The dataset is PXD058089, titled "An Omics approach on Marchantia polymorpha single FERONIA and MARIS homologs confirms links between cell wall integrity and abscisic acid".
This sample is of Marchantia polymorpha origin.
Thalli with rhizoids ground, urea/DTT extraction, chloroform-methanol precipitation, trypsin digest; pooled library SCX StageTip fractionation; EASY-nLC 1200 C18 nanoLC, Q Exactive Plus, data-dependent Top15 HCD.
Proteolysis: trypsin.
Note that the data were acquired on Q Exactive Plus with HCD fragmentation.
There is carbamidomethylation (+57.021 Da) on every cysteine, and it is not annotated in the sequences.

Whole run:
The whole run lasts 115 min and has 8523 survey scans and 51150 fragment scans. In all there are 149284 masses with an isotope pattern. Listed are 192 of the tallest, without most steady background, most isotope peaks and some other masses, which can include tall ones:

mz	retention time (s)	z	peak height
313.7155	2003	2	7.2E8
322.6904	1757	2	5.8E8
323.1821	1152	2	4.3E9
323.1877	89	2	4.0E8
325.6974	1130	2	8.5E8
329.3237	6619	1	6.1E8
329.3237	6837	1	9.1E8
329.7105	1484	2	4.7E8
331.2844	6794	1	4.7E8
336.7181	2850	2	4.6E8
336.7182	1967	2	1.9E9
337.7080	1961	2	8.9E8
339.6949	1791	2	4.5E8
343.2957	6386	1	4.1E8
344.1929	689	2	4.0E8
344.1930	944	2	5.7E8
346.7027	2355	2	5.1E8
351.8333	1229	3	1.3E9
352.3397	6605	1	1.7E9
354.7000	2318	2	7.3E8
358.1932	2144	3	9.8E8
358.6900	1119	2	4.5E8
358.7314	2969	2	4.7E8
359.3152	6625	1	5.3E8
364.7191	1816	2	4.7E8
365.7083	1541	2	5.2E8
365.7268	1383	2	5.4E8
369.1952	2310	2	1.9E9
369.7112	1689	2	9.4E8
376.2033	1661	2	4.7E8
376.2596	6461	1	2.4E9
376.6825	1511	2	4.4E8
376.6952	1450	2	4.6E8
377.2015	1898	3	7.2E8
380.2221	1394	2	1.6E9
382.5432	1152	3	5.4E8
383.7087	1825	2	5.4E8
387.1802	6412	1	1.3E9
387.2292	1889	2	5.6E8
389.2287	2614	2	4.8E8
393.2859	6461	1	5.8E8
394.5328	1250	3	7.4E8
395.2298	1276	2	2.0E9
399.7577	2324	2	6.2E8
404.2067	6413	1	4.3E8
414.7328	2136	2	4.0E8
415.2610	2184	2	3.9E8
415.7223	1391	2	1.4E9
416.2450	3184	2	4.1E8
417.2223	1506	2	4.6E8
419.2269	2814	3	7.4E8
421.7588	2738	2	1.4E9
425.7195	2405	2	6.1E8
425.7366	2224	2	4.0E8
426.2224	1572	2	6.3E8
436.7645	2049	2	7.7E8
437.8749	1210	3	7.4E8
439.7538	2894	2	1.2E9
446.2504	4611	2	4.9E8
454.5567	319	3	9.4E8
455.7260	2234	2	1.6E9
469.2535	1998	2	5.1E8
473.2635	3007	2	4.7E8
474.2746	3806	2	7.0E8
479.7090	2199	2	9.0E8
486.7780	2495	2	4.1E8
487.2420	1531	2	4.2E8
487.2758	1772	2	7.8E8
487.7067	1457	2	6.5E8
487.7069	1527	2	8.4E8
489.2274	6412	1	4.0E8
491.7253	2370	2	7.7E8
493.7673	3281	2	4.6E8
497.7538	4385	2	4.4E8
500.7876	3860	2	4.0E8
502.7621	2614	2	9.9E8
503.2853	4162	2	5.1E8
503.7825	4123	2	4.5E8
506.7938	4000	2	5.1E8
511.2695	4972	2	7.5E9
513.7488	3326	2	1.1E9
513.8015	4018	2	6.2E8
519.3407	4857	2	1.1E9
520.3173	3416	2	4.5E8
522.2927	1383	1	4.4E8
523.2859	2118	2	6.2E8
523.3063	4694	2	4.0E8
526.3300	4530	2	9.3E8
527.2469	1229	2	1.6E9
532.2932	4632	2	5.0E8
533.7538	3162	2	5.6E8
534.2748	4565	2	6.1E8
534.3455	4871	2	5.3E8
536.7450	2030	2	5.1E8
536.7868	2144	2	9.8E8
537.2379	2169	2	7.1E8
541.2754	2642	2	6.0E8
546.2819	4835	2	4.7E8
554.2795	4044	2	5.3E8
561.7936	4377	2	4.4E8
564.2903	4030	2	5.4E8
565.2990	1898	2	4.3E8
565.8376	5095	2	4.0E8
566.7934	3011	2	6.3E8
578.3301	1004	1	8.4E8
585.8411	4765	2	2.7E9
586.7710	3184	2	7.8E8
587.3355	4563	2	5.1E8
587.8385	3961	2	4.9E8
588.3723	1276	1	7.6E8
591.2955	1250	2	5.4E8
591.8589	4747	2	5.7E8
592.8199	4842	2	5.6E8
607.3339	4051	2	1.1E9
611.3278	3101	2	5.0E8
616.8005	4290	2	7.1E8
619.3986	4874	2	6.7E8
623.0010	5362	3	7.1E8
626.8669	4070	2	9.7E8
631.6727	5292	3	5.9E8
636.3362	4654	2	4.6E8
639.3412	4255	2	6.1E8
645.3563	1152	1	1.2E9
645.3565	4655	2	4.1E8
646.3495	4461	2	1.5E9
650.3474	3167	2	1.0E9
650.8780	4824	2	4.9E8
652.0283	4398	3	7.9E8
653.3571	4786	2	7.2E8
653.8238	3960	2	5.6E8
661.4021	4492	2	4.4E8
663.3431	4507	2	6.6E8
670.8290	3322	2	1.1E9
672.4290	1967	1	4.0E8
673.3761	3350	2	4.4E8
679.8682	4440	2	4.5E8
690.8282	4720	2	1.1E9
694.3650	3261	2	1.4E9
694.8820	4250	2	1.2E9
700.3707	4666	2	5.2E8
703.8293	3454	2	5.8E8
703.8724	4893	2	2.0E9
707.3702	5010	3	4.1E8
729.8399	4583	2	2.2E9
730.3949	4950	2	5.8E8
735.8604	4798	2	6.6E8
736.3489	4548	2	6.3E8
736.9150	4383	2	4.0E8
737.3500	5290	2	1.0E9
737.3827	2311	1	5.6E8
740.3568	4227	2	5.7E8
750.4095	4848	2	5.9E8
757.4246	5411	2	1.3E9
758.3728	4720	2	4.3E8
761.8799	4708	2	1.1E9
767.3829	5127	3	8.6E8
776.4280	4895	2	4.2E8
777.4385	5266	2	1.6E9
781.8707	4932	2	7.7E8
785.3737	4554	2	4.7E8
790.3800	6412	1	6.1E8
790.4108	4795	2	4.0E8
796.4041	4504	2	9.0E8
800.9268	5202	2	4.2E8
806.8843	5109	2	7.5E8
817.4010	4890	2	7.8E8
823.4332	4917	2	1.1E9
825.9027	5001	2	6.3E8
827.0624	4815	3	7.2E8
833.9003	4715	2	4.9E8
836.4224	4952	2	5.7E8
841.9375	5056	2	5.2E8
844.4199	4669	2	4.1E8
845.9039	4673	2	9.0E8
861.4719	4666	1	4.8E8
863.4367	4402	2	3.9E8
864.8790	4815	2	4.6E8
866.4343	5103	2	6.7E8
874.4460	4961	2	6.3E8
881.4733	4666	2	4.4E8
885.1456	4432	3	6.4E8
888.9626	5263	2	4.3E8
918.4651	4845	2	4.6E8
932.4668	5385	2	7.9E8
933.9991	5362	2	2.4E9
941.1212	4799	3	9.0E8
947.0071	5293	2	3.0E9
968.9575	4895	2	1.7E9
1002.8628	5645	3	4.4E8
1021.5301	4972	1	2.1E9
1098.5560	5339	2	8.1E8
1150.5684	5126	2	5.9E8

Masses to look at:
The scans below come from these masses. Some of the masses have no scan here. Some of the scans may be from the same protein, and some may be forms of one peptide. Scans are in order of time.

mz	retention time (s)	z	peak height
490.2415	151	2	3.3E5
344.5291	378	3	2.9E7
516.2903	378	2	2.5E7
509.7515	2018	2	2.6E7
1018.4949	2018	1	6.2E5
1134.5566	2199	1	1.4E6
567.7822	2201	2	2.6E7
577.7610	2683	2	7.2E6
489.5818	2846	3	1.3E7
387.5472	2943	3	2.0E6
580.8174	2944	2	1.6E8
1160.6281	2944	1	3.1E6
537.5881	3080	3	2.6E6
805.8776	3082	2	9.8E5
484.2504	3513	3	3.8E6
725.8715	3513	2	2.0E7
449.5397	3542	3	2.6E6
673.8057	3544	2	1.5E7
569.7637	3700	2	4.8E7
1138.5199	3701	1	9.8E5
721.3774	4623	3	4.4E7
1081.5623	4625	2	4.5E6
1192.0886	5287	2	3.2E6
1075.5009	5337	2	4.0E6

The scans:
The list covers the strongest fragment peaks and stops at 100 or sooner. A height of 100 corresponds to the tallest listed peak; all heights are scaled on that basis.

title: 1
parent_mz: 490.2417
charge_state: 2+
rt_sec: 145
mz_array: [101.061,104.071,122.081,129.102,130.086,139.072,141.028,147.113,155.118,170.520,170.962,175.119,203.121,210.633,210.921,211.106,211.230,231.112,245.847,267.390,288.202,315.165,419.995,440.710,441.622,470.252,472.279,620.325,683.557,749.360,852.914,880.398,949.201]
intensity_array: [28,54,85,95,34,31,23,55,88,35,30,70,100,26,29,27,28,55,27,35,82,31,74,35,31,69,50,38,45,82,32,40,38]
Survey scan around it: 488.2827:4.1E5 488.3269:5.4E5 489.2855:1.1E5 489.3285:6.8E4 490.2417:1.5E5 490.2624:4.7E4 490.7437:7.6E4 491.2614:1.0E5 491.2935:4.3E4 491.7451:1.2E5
Explained peaks:
147.113 → y1
620.325 → y5
749.360 → y6
880.398 → y7
440.710 → y7 2+
231.112 → b2
129.102 → y1-H2O
130.086 → y1-NH3
203.121 → a2
Top candidate: VMEETKDK - leaning
From: Uncharacterized protein (AXG93_209s1180, A0A176VHK3), if the peptide is right

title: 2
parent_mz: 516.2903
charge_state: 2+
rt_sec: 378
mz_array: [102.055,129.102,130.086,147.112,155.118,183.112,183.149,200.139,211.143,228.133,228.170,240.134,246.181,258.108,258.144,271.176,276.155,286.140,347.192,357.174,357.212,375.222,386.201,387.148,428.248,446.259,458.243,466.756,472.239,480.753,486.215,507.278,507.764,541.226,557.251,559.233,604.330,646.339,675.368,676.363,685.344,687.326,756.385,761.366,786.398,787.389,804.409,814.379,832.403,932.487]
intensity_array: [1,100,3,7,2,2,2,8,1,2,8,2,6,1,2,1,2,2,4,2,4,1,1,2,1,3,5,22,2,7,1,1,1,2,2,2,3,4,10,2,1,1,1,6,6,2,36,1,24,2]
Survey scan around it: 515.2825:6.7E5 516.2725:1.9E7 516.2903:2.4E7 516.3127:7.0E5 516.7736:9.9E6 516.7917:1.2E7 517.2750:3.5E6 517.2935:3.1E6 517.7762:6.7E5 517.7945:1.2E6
Explained peaks:
147.112 → y1
246.181 → y2
375.222 → y3
604.330 → y5
675.368 → y6
804.409 → y7
466.756 → y8 2+
228.170 → b2
357.212 → b3
428.248 → b4
786.398 → b7
129.102 → y1-H2O
130.086 → y1-NH3
787.389 → y7-NH3
458.243 → y8-NH3 2+
211.143 → b2-NH3
357.174 → int QEV
102.055 → E immonium
Top candidate: VKEATQEVK - confident
From: Uncharacterized protein (AXG93_209s1180, A0A176VHK3)

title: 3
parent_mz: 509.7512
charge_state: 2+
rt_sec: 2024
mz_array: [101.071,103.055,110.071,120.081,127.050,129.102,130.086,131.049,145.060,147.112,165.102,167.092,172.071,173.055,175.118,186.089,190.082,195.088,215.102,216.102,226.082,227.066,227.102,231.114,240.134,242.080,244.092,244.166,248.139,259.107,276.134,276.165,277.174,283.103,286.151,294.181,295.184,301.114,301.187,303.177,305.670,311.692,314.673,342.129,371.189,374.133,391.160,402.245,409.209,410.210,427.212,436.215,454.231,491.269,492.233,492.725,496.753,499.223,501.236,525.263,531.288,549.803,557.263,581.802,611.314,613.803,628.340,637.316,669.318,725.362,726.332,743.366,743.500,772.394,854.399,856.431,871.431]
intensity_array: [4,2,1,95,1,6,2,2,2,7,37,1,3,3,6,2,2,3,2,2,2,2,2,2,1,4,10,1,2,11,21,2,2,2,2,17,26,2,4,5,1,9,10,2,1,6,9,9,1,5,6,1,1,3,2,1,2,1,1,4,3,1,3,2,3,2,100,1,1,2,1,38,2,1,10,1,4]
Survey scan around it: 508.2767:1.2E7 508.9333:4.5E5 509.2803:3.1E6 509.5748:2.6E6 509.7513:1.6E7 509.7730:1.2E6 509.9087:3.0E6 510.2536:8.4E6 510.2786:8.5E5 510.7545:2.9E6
Explained peaks:
175.118 → y1
303.177 → y2
402.245 → y3
531.288 → y4
628.340 → y5
314.673 → y5 2+
743.366 → y6
871.431 → y7
436.215 → y7 2+
276.134 → b2
391.160 → b3
286.151 → y2-NH3
611.314 → y5-NH3
305.670 → y5-H2O 2+
725.362 → y6-H2O
726.332 → y6-NH3
854.399 → y7-NH3
427.212 → y7-H2O 2+
259.107 → b2-NH3
374.133 → b3-NH3
248.139 → a2
501.236 → prec-NH3 2+
227.102 → int PE
244.092 → int QD
342.129 → int DPE
454.231 → int PEVQ
101.071 → Q immonium
120.081 → F immonium
Top candidate: FQDPEVQR - confident
From: Uncharacterized protein (AXG93_209s1180, A0A176VHK3)

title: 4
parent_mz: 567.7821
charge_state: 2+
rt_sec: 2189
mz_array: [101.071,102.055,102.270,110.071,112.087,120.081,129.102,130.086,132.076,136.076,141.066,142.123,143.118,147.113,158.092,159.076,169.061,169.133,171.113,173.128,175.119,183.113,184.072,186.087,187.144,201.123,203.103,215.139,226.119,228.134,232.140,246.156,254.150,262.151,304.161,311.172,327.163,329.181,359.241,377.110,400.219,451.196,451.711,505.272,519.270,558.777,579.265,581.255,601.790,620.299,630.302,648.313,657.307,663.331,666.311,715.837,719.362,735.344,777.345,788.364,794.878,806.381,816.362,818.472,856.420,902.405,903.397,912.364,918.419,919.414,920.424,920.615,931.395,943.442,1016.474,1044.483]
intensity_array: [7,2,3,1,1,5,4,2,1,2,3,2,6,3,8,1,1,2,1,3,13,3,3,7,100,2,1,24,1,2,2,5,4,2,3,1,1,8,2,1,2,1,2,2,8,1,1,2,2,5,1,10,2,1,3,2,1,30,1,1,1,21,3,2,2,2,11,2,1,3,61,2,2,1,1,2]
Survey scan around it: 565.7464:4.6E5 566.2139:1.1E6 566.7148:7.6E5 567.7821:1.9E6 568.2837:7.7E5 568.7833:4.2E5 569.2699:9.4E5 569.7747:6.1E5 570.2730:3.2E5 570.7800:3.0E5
Explained peaks:
175.119 → y1
246.156 → y2
359.241 → y3
519.270 → y4
648.313 → y5
735.344 → y6
806.381 → y7
920.424 → y8
215.139 → b2
329.181 → b3
400.219 → b4
158.092 → y1-NH3
630.302 → y5-H2O
788.364 → y7-H2O
903.397 → y8-NH3
451.711 → y8-H2O 2+
1016.474 → y9-NH3
311.172 → b3-H2O
187.144 → a2
558.777 → prec-H2O 2+
141.066 → int AS-H2O
159.076 → int AS
186.087 → int NA
228.134 → int LN
377.110 → int SEC
102.055 → E immonium
112.087 → R-NH3 immonium
Top candidate: TLNASECIAR - confident
From: Uncharacterized protein (AXG93_209s1180, A0A176VHK3)

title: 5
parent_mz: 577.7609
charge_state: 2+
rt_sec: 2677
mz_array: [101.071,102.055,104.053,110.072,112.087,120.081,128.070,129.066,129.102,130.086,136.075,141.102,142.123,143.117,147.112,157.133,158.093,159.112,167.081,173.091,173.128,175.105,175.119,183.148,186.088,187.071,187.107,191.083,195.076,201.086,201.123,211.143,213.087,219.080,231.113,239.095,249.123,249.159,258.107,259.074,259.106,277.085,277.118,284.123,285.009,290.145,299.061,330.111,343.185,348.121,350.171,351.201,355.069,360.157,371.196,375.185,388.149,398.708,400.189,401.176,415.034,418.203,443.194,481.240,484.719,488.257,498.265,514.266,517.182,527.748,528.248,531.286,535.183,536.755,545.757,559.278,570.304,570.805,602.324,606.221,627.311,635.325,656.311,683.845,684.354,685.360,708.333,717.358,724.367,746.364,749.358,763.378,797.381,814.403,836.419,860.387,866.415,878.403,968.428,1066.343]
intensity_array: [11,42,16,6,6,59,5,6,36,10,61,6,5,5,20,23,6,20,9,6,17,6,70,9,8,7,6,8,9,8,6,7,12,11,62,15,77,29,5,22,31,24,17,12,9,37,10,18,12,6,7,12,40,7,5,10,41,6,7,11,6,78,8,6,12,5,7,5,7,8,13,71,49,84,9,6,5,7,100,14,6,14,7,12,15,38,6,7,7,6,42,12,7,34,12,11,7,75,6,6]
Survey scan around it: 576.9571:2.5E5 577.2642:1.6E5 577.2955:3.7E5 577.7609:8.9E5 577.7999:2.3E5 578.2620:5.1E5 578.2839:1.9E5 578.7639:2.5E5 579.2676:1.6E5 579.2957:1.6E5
Explained peaks:
175.119 → y1
290.145 → y2
418.203 → y3
531.286 → y4
602.324 → y5
749.358 → y6
375.185 → y6 2+
878.403 → y7
277.118 → b2
158.093 → y1-NH3
400.189 → y3-H2O
401.176 → y3-NH3
514.266 → y4-NH3
685.360 → y6-CH4SO
343.185 → y6-CH4SO 2+
814.403 → y7-CH4SO
860.387 → y7-H2O
259.106 → b2-H2O
388.149 → b3-H2O
535.183 → b4-H2O
606.221 → b5-H2O
102.055 → a1
249.123 → a2
545.757 → prec-CH4SO 2+
191.083 → int M[+15.9949]A-CO
219.080 → int M[+15.9949]A
259.074 → int EM[+15.9949]-H2O
277.085 → int EM[+15.9949]
330.111 → int EM[+15.9949]A-H2O
348.121 → int EM[+15.9949]A
101.071 → Q immonium
104.053 → M immonium
112.087 → R-NH3 immonium
120.081 → F immonium
Top candidate: EFEM[+15.9949]ALQDR - confident
From: Uncharacterized protein (AXG93_209s1180, A0A176VHK3)

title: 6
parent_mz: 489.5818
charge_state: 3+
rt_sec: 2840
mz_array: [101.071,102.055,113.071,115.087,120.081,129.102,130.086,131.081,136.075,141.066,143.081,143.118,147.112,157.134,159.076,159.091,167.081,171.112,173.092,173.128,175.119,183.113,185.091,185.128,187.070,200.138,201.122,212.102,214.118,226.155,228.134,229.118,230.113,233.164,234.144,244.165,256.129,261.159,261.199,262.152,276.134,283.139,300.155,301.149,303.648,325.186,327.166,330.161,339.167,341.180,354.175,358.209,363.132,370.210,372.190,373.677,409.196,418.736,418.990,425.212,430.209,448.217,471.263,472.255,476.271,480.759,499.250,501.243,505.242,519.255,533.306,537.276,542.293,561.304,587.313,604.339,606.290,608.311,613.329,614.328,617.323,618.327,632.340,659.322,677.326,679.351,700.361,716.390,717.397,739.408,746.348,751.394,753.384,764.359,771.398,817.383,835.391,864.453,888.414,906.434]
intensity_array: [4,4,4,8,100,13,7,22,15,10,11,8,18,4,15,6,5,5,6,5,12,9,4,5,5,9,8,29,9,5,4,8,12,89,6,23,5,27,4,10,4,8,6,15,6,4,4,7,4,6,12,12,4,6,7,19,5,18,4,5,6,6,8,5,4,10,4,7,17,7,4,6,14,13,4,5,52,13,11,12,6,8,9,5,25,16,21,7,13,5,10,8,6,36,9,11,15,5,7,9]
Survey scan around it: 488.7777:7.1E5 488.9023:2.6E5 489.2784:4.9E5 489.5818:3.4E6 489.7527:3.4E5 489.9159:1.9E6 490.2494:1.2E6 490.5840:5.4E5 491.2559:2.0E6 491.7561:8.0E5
Explained peaks:
147.112 → y1
244.165 → y2
358.209 → y3
505.242 → y4
606.290 → y5
303.648 → y5 2+
677.326 → y6
339.167 → y6 2+
764.359 → y7
835.391 → y8
906.434 → y9
261.159 → b2
561.304 → b6
632.340 → b7
129.102 → y1-H2O
130.086 → y1-NH3
226.155 → y2-H2O
341.180 → y3-NH3
542.293 → y5-CH4SO
613.329 → y6-CH4SO
659.322 → y6-H2O
330.161 → y6-H2O 2+
700.361 → y7-CH4SO
746.348 → y7-H2O
373.677 → y7-H2O 2+
771.398 → y8-CH4SO
817.383 → y8-H2O
409.196 → y8-H2O 2+
888.414 → y9-H2O
472.255 → b5-H2O
614.328 → b7-H2O
233.164 → a2
533.306 → a6
604.339 → a7
115.087 → int AA-CO
131.081 → int GT-CO
141.066 → int GT-H2O
143.081 → int AA
143.118 → int IG-CO
159.076 → int GT
171.112 → int IG
173.092 → int TA
212.102 → int NP
214.118 → int AAA
230.113 → int GTA
301.149 → int GTAA
363.132 → int TM[+15.9949]N
120.081 → F immonium
Top candidate: FIGTAAAASATM[+15.9949]NPK - confident
From: Uncharacterized protein (AXG93_209s1180, A0A176VHK3)

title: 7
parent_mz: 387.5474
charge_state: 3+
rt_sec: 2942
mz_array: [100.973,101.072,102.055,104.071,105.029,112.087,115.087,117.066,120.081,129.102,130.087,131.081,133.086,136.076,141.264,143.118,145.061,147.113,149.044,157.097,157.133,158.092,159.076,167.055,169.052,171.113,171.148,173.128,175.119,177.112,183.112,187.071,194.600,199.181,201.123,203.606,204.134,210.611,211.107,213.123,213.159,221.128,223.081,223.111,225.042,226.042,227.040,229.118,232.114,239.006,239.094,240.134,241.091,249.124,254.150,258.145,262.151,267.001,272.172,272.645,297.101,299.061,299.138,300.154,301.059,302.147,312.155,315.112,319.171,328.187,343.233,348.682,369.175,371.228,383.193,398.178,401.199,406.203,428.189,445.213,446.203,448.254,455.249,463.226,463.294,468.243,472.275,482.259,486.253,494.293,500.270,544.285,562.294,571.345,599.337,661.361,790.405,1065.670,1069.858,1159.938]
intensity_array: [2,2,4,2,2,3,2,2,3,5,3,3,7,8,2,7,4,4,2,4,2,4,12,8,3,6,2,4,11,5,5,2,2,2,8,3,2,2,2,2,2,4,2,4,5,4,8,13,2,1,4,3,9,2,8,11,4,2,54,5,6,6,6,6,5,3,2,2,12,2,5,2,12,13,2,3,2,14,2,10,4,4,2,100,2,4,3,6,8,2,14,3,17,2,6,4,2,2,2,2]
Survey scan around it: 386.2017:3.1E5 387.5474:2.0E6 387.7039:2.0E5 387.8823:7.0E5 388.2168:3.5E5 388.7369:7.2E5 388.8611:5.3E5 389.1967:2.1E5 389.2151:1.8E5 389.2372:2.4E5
Explained peaks:
175.119 → y1
262.151 → y2
319.171 → y3
406.203 → y4
203.606 → y4 2+
463.226 → y5
232.114 → y5 2+
562.294 → y6
661.361 → y7
790.405 → y8
201.123 → b2
371.228 → b4
500.270 → b5
599.337 → b6
158.092 → y1-NH3
302.147 → y3-NH3
194.600 → y4-H2O 2+
445.213 → y5-H2O
446.203 → y5-NH3
223.111 → y5-H2O 2+
544.285 → y6-H2O
272.645 → y6-H2O 2+
183.112 → b2-H2O
254.150 → b3-H2O
482.259 → b5-H2O
173.128 → a2
343.233 → a4
472.275 → a5
571.345 → a6
117.066 → int GS-CO
129.102 → int VG-CO
131.081 → int SA-CO
143.118 → int AV-CO
145.061 → int GS
157.097 → int VG
159.076 → int SA
171.113 → int AV
211.107 → int VE-H2O
229.118 → int VE
240.134 → int SAV-H2O
258.145 → int SAV
300.154 → int AVE
328.187 → int VEV
102.055 → E immonium
112.087 → R-NH3 immonium
Top candidate: ISAVEVVGSGSR - confident
From: Uncharacterized protein (AXG93_209s1180, A0A176VHK3)

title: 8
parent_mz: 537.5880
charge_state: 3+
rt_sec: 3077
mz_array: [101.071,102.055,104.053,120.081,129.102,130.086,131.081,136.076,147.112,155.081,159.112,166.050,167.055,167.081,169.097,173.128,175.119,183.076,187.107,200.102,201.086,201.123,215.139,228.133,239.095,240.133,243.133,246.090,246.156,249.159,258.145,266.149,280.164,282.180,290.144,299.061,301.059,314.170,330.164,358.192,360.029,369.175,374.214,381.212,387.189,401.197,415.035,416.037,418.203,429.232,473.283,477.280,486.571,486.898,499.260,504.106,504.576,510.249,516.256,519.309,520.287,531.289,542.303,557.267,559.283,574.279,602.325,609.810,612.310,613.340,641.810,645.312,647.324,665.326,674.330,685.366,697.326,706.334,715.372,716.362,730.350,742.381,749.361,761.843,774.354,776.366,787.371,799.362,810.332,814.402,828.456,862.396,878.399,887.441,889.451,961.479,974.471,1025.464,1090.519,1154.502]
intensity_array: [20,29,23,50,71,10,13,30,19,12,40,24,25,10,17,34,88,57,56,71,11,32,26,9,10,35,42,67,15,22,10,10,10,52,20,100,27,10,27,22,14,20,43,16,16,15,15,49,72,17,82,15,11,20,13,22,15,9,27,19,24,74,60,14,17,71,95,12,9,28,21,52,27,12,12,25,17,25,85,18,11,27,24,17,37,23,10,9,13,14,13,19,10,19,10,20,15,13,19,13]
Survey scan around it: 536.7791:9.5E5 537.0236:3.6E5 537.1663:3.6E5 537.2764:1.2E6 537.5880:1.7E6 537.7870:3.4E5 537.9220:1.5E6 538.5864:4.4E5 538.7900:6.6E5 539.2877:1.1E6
Compared with scan 5, the neutral mass is about 456.23 Da heavier. Recurring here: scan 5's y1, y2, y3, y4, y5, y6 and y7.
Explained peaks:
175.119 → y1
290.144 → y2
418.203 → y3
531.289 → y4
266.149 → y4 2+
602.325 → y5
749.361 → y6
878.399 → y7
1025.464 → y8
1154.502 → y9
641.810 → y10 2+
706.334 → y11 2+
200.102 → b2
862.396 → b7
685.366 → y6-CH4SO
814.402 → y7-CH4SO
1090.519 → y9-CH4SO
609.810 → y10-CH4SO 2+
674.330 → y11-CH4SO 2+
697.326 → y11-H2O 2+
761.843 → y12-NH3 2+
183.076 → b2-NH3
516.256 → prec-CH4SO 3+
369.175 → int EKE-H2O
387.189 → int EKE
101.071 → Q immonium
102.055 → E immonium
104.053 → M immonium
120.081 → F immonium
Top candidate: AQEKEFEM[+15.9949]ALQDR - confident
From: Uncharacterized protein (AXG93_209s1180, A0A176VHK3)

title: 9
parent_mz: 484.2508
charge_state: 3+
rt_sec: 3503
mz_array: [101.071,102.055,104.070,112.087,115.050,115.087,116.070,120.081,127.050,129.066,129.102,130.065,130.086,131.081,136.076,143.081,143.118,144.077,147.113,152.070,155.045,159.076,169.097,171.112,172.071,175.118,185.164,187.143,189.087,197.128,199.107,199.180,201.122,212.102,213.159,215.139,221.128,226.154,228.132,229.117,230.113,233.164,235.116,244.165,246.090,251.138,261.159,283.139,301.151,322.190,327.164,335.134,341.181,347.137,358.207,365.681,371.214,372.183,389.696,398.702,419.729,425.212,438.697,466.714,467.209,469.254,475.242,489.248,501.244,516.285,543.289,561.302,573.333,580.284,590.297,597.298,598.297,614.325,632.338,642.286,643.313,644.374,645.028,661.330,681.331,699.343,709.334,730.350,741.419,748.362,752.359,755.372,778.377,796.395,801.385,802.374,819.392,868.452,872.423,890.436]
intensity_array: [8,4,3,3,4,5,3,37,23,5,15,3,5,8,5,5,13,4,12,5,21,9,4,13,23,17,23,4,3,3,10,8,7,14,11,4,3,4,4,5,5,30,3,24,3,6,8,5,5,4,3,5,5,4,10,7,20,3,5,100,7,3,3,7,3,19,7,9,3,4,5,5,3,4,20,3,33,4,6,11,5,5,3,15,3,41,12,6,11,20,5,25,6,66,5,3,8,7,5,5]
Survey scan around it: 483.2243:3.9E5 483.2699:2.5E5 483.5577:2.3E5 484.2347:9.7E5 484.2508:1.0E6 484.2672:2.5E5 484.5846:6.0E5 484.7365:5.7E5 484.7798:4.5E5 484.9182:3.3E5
Against scan 6, the neutral mass is about 15.99 Da lighter. Recurring here: scan 6's b2, b6, b7, y1, y2 and y3. Moved by the same mass: that scan's y4 to 489.248, y5 to 590.297, y6 to 661.330, y7 to 748.362, y8 to 819.392.
Explained peaks:
147.113 → y1
244.165 → y2
358.207 → y3
489.248 → y4
590.297 → y5
661.330 → y6
748.362 → y7
819.392 → y8
890.436 → y9
261.159 → b2
561.302 → b6
632.338 → b7
129.102 → y1-H2O
130.086 → y1-NH3
226.154 → y2-H2O
341.181 → y3-NH3
643.313 → y6-H2O
730.350 → y7-H2O
365.681 → y7-H2O 2+
801.385 → y8-H2O
802.374 → y8-NH3
872.423 → y9-H2O
543.289 → b6-H2O
614.325 → b7-H2O
233.164 → a2
212.102 → int GTA-H2O
230.113 → int GTA
301.151 → int GTAA
347.137 → int TMN
120.081 → F immonium
Top candidate: FIGTAAAASATMNPK - confident
From: Uncharacterized protein (AXG93_209s1180, A0A176VHK3)
Probable co-eluting peptide: GNPTEFFR [z=2] - b2 172.071, y1 175.118, y3 469.254, y4 598.297, y5 699.343, y6 796.395

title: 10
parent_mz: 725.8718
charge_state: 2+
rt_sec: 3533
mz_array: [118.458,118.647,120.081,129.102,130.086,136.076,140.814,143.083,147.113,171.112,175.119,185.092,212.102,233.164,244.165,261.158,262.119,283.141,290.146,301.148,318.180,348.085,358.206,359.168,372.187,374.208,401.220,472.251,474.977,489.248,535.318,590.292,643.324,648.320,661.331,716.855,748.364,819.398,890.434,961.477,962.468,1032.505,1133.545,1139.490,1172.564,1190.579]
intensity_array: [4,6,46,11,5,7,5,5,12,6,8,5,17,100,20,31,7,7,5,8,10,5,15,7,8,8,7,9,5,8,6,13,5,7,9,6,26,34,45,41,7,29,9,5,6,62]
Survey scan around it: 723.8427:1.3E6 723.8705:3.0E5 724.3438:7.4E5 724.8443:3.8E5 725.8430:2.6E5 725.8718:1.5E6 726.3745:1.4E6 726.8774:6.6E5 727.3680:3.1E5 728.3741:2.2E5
Same neutral mass as scan 9, at another charge and at about the same time. Recurring here: that scan's y2, y3, y4, y5, y6, y7, y8 and y9.
Explained peaks:
147.113 → y1
244.165 → y2
358.206 → y3
489.248 → y4
590.292 → y5
661.331 → y6
748.364 → y7
819.398 → y8
890.434 → y9
961.477 → y10
1032.505 → y11
1133.545 → y12
1190.579 → y13
261.158 → b2
318.180 → b3
129.102 → y1-H2O
130.086 → y1-NH3
643.324 → y6-H2O
1172.564 → y13-H2O
401.220 → b4-H2O
472.251 → b5-H2O
233.164 → a2
716.855 → prec-H2O 2+
171.112 → int IG
212.102 → int NP
301.148 → int GTAA
120.081 → F immonium
Top candidate: FIGTAAAASATMNPK - confident
From: Uncharacterized protein (AXG93_209s1180, A0A176VHK3)

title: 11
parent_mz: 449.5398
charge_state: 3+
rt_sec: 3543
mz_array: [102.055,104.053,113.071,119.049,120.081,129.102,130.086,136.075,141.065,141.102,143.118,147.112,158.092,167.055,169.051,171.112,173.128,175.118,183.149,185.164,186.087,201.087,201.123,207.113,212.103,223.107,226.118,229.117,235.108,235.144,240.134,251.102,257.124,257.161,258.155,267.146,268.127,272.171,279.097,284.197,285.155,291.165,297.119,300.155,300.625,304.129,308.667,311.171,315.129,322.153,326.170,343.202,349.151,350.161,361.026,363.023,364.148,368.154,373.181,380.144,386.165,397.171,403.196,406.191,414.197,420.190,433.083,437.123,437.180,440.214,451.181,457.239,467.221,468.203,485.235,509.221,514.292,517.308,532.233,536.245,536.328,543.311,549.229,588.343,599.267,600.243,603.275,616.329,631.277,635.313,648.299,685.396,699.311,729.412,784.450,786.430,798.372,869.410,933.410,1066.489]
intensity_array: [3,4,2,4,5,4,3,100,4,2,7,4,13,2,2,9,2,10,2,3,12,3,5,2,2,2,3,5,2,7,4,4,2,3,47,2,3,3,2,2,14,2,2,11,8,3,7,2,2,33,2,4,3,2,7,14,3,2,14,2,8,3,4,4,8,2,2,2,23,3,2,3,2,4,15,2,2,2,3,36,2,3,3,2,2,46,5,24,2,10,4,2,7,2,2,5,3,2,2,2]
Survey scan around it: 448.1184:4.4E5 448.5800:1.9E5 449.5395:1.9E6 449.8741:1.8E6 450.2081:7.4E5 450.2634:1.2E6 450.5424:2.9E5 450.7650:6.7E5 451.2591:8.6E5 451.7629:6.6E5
Explained peaks:
175.118 → y1
322.153 → y2
437.180 → y3
600.243 → y4
300.625 → y4 2+
699.311 → y5
350.161 → y5 2+
933.410 → y7
186.087 → b2
285.155 → b3
414.197 → b4
485.235 → b5
648.299 → b6
258.155 → y2-CH4SO
373.181 → y3-CH4SO
536.245 → y4-CH4SO
635.313 → y5-CH4SO
798.372 → y6-CH4SO
869.410 → y7-CH4SO
267.146 → b3-H2O
268.127 → b3-NH3
397.171 → b4-NH3
467.221 → b5-H2O
468.203 → b5-NH3
158.092 → a2
257.161 → a3
457.239 → a5
143.118 → int AV-CO
171.112 → int AV
201.087 → int EA
201.123 → int VE-CO
207.113 → int AY-CO
229.117 → int VE
235.108 → int AY
251.102 → int YD-CO
279.097 → int YD
300.155 → int AVE
364.148 → int EAY
102.055 → E immonium
104.053 → M immonium
136.075 → Y immonium
Top candidate: NAVEAYVYDM[+15.9949]R - confident
From: Uncharacterized protein (AXG93_209s1180, A0A176VHK3)

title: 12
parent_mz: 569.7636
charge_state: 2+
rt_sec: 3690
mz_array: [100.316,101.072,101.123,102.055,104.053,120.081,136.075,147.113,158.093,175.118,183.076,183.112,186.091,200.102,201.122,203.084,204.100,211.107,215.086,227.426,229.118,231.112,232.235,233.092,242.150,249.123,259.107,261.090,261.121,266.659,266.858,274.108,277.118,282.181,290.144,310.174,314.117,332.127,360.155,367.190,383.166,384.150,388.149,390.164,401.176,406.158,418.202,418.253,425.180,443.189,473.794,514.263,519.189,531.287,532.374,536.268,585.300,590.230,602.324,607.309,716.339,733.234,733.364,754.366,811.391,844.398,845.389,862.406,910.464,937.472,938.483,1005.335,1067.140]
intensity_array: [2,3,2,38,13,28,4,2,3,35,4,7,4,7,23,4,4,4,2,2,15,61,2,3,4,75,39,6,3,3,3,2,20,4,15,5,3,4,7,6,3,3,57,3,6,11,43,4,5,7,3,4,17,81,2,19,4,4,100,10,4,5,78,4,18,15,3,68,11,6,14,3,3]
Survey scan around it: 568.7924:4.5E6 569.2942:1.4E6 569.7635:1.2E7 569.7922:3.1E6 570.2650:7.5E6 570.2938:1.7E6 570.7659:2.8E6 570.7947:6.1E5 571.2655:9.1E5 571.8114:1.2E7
Relative to scan 5, this peptide measures about 15.99 Da lighter. Recurring here: scan 5's b2, y1, y2, y3, y4 and y5. Moved by the same mass: that scan's y6 to 733.364, y7 to 862.406.
Explained peaks:
175.118 → y1
290.144 → y2
418.202 → y3
531.287 → y4
602.324 → y5
733.364 → y6
862.406 → y7
277.118 → b2
406.158 → b3
158.093 → y1-NH3
401.176 → y3-NH3
514.263 → y4-NH3
585.300 → y5-NH3
716.339 → y6-NH3
844.398 → y7-H2O
259.107 → b2-H2O
388.149 → b3-H2O
519.189 → b4-H2O
590.230 → b5-H2O
102.055 → a1
249.123 → a2
203.084 → int MA
242.150 → int LQ
261.090 → int EM
314.117 → int EMA-H2O
332.127 → int EMA
101.072 → Q immonium
104.053 → M immonium
120.081 → F immonium
Top candidate: EFEMALQDR - confident
From: Uncharacterized protein (AXG93_209s1180, A0A176VHK3)
Probable co-eluting peptide: EVVGFAPYEK [z=2] - y1 147.113, b2 229.118, y4 536.268, y5 607.309, y7 811.391, y8 910.464

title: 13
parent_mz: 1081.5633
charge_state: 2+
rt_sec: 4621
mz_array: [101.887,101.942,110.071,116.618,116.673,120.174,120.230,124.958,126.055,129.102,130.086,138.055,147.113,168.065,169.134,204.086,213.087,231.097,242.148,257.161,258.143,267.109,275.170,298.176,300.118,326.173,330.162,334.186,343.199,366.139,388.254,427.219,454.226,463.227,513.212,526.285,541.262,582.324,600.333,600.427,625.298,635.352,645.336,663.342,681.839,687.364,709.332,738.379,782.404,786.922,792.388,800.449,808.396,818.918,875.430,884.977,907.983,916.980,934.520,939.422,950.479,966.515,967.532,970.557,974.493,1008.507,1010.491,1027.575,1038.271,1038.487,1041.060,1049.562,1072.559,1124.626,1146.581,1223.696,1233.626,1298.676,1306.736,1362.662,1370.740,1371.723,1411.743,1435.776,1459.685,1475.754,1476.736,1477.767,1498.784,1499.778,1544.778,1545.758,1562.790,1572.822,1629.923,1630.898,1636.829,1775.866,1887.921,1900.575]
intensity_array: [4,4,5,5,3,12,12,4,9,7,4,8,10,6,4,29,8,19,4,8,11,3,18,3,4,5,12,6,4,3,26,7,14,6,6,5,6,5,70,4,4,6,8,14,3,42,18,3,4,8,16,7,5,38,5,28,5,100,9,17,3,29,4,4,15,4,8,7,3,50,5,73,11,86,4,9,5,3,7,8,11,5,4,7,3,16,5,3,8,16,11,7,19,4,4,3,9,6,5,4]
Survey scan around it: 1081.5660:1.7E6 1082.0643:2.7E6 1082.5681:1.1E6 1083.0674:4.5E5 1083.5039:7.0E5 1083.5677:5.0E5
Explained peaks:
147.113 → y1
275.170 → y2
388.254 → y3
600.333 → y5
687.364 → y6
800.449 → y7
970.557 → y9
1027.575 → y10
1124.626 → y11
1223.696 → y12
1370.740 → y13
1499.778 → y14
1636.829 → y15
818.918 → y15 2+
916.980 → y17 2+
966.515 → y18 2+
231.097 → b2
330.162 → b3
427.219 → b4
526.285 → b5
663.342 → b6
792.388 → b7
939.422 → b8
1038.487 → b9
625.298 → b12 2+
1362.662 → b13
681.839 → b13 2+
1475.754 → b14
738.379 → b14 2+
1562.790 → b15
1008.507 → b19 2+
129.102 → y1-H2O
130.086 → y1-NH3
257.161 → y2-H2O
258.143 → y2-NH3
582.324 → y5-H2O
1306.736 → y13-CH4SO
1435.776 → y14-CH4SO
786.922 → y15-CH4SO 2+
884.977 → y17-CH4SO 2+
907.983 → y17-H2O 2+
934.520 → y18-CH4SO 2+
213.087 → b2-H2O
645.336 → b6-H2O
974.493 → b9-CH4SO
1298.676 → b13-CH4SO
1498.784 → b15-CH4SO
1544.778 → b15-H2O
635.352 → a6
1010.491 → a9
1049.562 → prec-CH4SO 2+
1072.559 → prec-H2O 2+
242.148 → int LQ
267.109 → int HE
298.176 → int LSP
300.118 → int SPD
326.173 → int EVP
334.186 → int PVH
454.226 → int PDLQ
463.227 → int PVHE
513.212 → int VHEM[+15.9949]
709.332 → int PVHEM[+15.9949]V
110.071 → H immonium
Top candidate: TEVPVHEM[+15.9949]VPGGLLSPDLQK - confident
From: Uncharacterized protein (AXG93_209s1180, A0A176VHK3)

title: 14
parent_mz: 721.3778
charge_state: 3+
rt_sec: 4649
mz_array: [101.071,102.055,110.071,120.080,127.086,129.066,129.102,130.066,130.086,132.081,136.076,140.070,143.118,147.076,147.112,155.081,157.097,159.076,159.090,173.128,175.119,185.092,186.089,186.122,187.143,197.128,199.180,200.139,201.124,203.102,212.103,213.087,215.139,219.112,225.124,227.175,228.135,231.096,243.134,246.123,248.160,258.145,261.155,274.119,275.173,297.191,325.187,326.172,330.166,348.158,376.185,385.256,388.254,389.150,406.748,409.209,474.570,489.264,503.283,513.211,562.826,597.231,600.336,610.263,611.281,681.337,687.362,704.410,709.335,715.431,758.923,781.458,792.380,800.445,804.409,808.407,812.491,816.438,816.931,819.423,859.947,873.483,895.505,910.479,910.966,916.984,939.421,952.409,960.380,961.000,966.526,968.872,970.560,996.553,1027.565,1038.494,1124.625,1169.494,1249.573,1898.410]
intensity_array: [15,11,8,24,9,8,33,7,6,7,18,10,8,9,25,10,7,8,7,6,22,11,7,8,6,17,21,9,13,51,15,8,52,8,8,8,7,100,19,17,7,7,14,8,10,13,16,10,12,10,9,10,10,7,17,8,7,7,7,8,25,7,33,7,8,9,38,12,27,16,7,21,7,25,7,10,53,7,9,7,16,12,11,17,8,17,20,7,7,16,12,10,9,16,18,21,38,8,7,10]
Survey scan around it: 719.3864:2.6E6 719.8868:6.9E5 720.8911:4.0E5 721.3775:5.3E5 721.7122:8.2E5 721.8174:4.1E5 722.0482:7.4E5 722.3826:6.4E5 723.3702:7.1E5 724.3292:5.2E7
Same neutral mass as scan 13, at another charge and at about the same time. Recurring here: scan 13's y5, y6, y7, y9, y10, y11, y17 2+ and y18 2+.
Explained peaks:
147.112 → y1
275.173 → y2
388.254 → y3
503.283 → y4
600.336 → y5
687.362 → y6
800.445 → y7
970.560 → y9
1027.565 → y10
1124.625 → y11
562.826 → y11 2+
916.984 → y17 2+
966.526 → y18 2+
231.096 → b2
330.166 → b3
792.380 → b7
939.421 → b8
1038.494 → b9
1249.573 → b12
129.102 → y1-H2O
130.086 → y1-NH3
258.145 → y2-NH3
859.947 → y16-NH3 2+
213.087 → b2-H2O
409.209 → b4-H2O
203.102 → a2
212.103 → int PGG
228.135 → int GGL
325.187 → int PGGL
326.172 → int EVP
513.211 → int VHEM[+15.9949]
610.263 → int PVHEM[+15.9949]
709.335 → int PVHEM[+15.9949]V
101.071 → Q immonium
102.055 → E immonium
110.071 → H immonium
Top candidate: TEVPVHEM[+15.9949]VPGGLLSPDLQK - confident
From: Uncharacterized protein (AXG93_209s1180, A0A176VHK3)

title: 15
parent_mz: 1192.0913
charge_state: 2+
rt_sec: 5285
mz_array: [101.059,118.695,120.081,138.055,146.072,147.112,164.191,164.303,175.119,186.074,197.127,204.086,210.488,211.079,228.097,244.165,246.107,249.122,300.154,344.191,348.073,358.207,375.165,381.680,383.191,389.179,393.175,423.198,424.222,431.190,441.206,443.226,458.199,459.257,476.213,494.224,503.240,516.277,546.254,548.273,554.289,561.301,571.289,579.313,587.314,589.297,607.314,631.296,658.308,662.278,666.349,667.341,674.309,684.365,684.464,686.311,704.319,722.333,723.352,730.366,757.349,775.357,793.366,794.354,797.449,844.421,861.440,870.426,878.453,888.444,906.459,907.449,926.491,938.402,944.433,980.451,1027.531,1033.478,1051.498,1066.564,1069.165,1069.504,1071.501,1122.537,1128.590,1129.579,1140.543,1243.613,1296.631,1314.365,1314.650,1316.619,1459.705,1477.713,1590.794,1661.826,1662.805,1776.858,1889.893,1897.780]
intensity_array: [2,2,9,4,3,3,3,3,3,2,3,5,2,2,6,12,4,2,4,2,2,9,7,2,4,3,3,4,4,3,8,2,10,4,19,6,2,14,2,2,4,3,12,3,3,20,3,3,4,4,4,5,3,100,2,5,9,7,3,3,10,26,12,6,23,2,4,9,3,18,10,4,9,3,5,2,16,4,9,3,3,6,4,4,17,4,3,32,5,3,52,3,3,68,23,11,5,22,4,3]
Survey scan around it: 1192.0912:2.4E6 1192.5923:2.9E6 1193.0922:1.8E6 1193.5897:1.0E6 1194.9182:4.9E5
Explained peaks:
147.112 → y1
244.165 → y2
358.207 → y3
459.257 → y4
516.277 → y5
587.314 → y6
684.365 → y7
797.449 → y8
926.491 → y9
1027.531 → y10
1128.590 → y11
1243.613 → y12
1314.650 → y13
1477.713 → y14
1590.794 → y15
1661.826 → y16
1776.858 → y17
246.107 → b3
393.175 → b4
494.224 → b5
607.314 → b6
722.333 → b7
793.366 → b8
906.459 → b9
1069.504 → b10
1140.543 → b11
666.349 → y7-H2O
667.341 → y7-NH3
1296.631 → y13-H2O
1459.705 → y14-H2O
228.097 → b3-H2O
375.165 → b4-H2O
476.213 → b5-H2O
589.297 → b6-H2O
704.319 → b7-H2O
775.357 → b8-H2O
888.444 → b9-H2O
1051.498 → b10-H2O
1122.537 → b11-H2O
579.313 → a6
878.453 → a9
249.122 → int TF
300.154 → int IDA
441.206 → int PAGTN
120.081 → F immonium
Top candidate: SGTFTIDALYADTTELPAGTNPK - confident
From: Uncharacterized protein (AXG93_209s1180, A0A176VHK3)

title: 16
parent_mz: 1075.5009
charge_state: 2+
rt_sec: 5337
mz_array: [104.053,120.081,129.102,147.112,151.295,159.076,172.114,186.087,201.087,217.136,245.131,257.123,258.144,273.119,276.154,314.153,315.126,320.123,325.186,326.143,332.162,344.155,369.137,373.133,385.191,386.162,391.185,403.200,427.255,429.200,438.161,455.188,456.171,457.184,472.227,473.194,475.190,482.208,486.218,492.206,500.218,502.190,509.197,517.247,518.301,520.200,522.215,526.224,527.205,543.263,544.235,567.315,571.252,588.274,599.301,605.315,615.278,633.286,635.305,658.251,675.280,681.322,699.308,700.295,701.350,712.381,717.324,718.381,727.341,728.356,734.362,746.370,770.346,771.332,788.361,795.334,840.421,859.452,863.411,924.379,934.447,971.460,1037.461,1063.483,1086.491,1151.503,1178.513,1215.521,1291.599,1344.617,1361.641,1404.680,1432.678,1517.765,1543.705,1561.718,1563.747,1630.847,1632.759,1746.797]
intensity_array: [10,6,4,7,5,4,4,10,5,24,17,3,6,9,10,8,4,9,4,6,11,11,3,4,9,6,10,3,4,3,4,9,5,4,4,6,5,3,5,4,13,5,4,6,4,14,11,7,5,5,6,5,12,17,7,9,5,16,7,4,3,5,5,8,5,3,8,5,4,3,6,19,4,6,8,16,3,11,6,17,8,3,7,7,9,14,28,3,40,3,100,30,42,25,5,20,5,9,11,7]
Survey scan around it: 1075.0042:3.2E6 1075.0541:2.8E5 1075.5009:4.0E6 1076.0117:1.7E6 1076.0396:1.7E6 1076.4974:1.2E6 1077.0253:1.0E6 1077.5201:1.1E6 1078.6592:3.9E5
Explained peaks:
147.112 → y1
276.154 → y2
391.185 → y3
522.215 → y4
635.305 → y5
795.334 → y6
924.379 → y7
1037.461 → y8
1151.503 → y9
1361.641 → y11
681.322 → y11 2+
1432.678 → y12
1561.718 → y13
1632.759 → y14
1746.797 → y15
245.131 → b2
332.162 → b3
403.200 → b4
517.247 → b5
588.274 → b6
717.324 → b7
788.361 → b8
129.102 → y1-H2O
258.144 → y2-H2O
1344.617 → y11-NH3
1543.705 → y13-H2O
314.153 → b3-H2O
385.191 → b4-H2O
500.218 → b5-NH3
571.252 → b6-NH3
699.308 → b7-H2O
700.295 → b7-NH3
770.346 → b8-H2O
771.332 → b8-NH3
217.136 → a2
159.076 → int SA
186.087 → int AN
201.087 → int AE
257.123 → int ANA
273.119 → int SAN
315.126 → int NAE
325.186 → int PLN
344.155 → int SANA
567.315 → int PLNIE
727.341 → int PLNIEC
104.053 → M immonium
Top candidate: MLSANAEAPLNIECLMDEK at M+1 - confident
From: Uncharacterized protein (AXG93_209s1180, A0A176VHK3)

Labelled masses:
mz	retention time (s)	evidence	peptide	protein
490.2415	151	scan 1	VMEETKDK (uncertain)	Uncharacterized protein (A0A176VHK3), if the peptide is right
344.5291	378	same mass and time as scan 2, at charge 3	VKEATQEVK	Uncharacterized protein (A0A176VHK3)
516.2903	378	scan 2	VKEATQEVK	Uncharacterized protein (A0A176VHK3)
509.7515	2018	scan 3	FQDPEVQR	Uncharacterized protein (A0A176VHK3)
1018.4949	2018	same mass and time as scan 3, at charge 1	FQDPEVQR	Uncharacterized protein (A0A176VHK3)
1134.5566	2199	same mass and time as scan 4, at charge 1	TLNASECIAR	Uncharacterized protein (A0A176VHK3)
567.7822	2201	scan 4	TLNASECIAR	Uncharacterized protein (A0A176VHK3)
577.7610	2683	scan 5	EFEM[+15.9949]ALQDR	Uncharacterized protein (A0A176VHK3)
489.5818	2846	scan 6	FIGTAAAASATM[+15.9949]NPK	Uncharacterized protein (A0A176VHK3)
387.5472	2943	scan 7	ISAVEVVGSGSR	Uncharacterized protein (A0A176VHK3)
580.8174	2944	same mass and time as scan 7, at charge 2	ISAVEVVGSGSR	Uncharacterized protein (A0A176VHK3)
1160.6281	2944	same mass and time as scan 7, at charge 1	ISAVEVVGSGSR	Uncharacterized protein (A0A176VHK3)
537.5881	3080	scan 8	AQEKEFEM[+15.9949]ALQDR	Uncharacterized protein (A0A176VHK3)
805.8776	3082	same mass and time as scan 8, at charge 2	AQEKEFEM[+15.9949]ALQDR	Uncharacterized protein (A0A176VHK3)
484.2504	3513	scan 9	FIGTAAAASATMNPK	Uncharacterized protein (A0A176VHK3)
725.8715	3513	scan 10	FIGTAAAASATMNPK	Uncharacterized protein (A0A176VHK3)
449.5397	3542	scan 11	NAVEAYVYDM[+15.9949]R	Uncharacterized protein (A0A176VHK3)
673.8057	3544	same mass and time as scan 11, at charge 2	NAVEAYVYDM[+15.9949]R	Uncharacterized protein (A0A176VHK3)
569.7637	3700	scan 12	EFEMALQDR	Uncharacterized protein (A0A176VHK3)
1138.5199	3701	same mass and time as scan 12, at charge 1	EFEMALQDR	Uncharacterized protein (A0A176VHK3)
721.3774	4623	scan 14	TEVPVHEM[+15.9949]VPGGLLSPDLQK	Uncharacterized protein (A0A176VHK3)
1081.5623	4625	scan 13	TEVPVHEM[+15.9949]VPGGLLSPDLQK	Uncharacterized protein (A0A176VHK3)
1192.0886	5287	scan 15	SGTFTIDALYADTTELPAGTNPK	Uncharacterized protein (A0A176VHK3)
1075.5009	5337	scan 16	MLSANAEAPLNIECLMDEK at M+1	Uncharacterized protein (A0A176VHK3)

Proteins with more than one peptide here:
- Scans 2, 3, 4, 5, 6, 7, 8, 9, 10, 11, 12, 13, 14, 15 and 16: 11 peptides of Uncharacterized protein (AXG93_209s1180, A0A176VHK3). These scans cover residues 47-61, 75-82, 274-292, 332-343, 362-371, 440-462, 512-520, 579-611 and 621-631 of its 842 residues. Scan 1 may belong here too.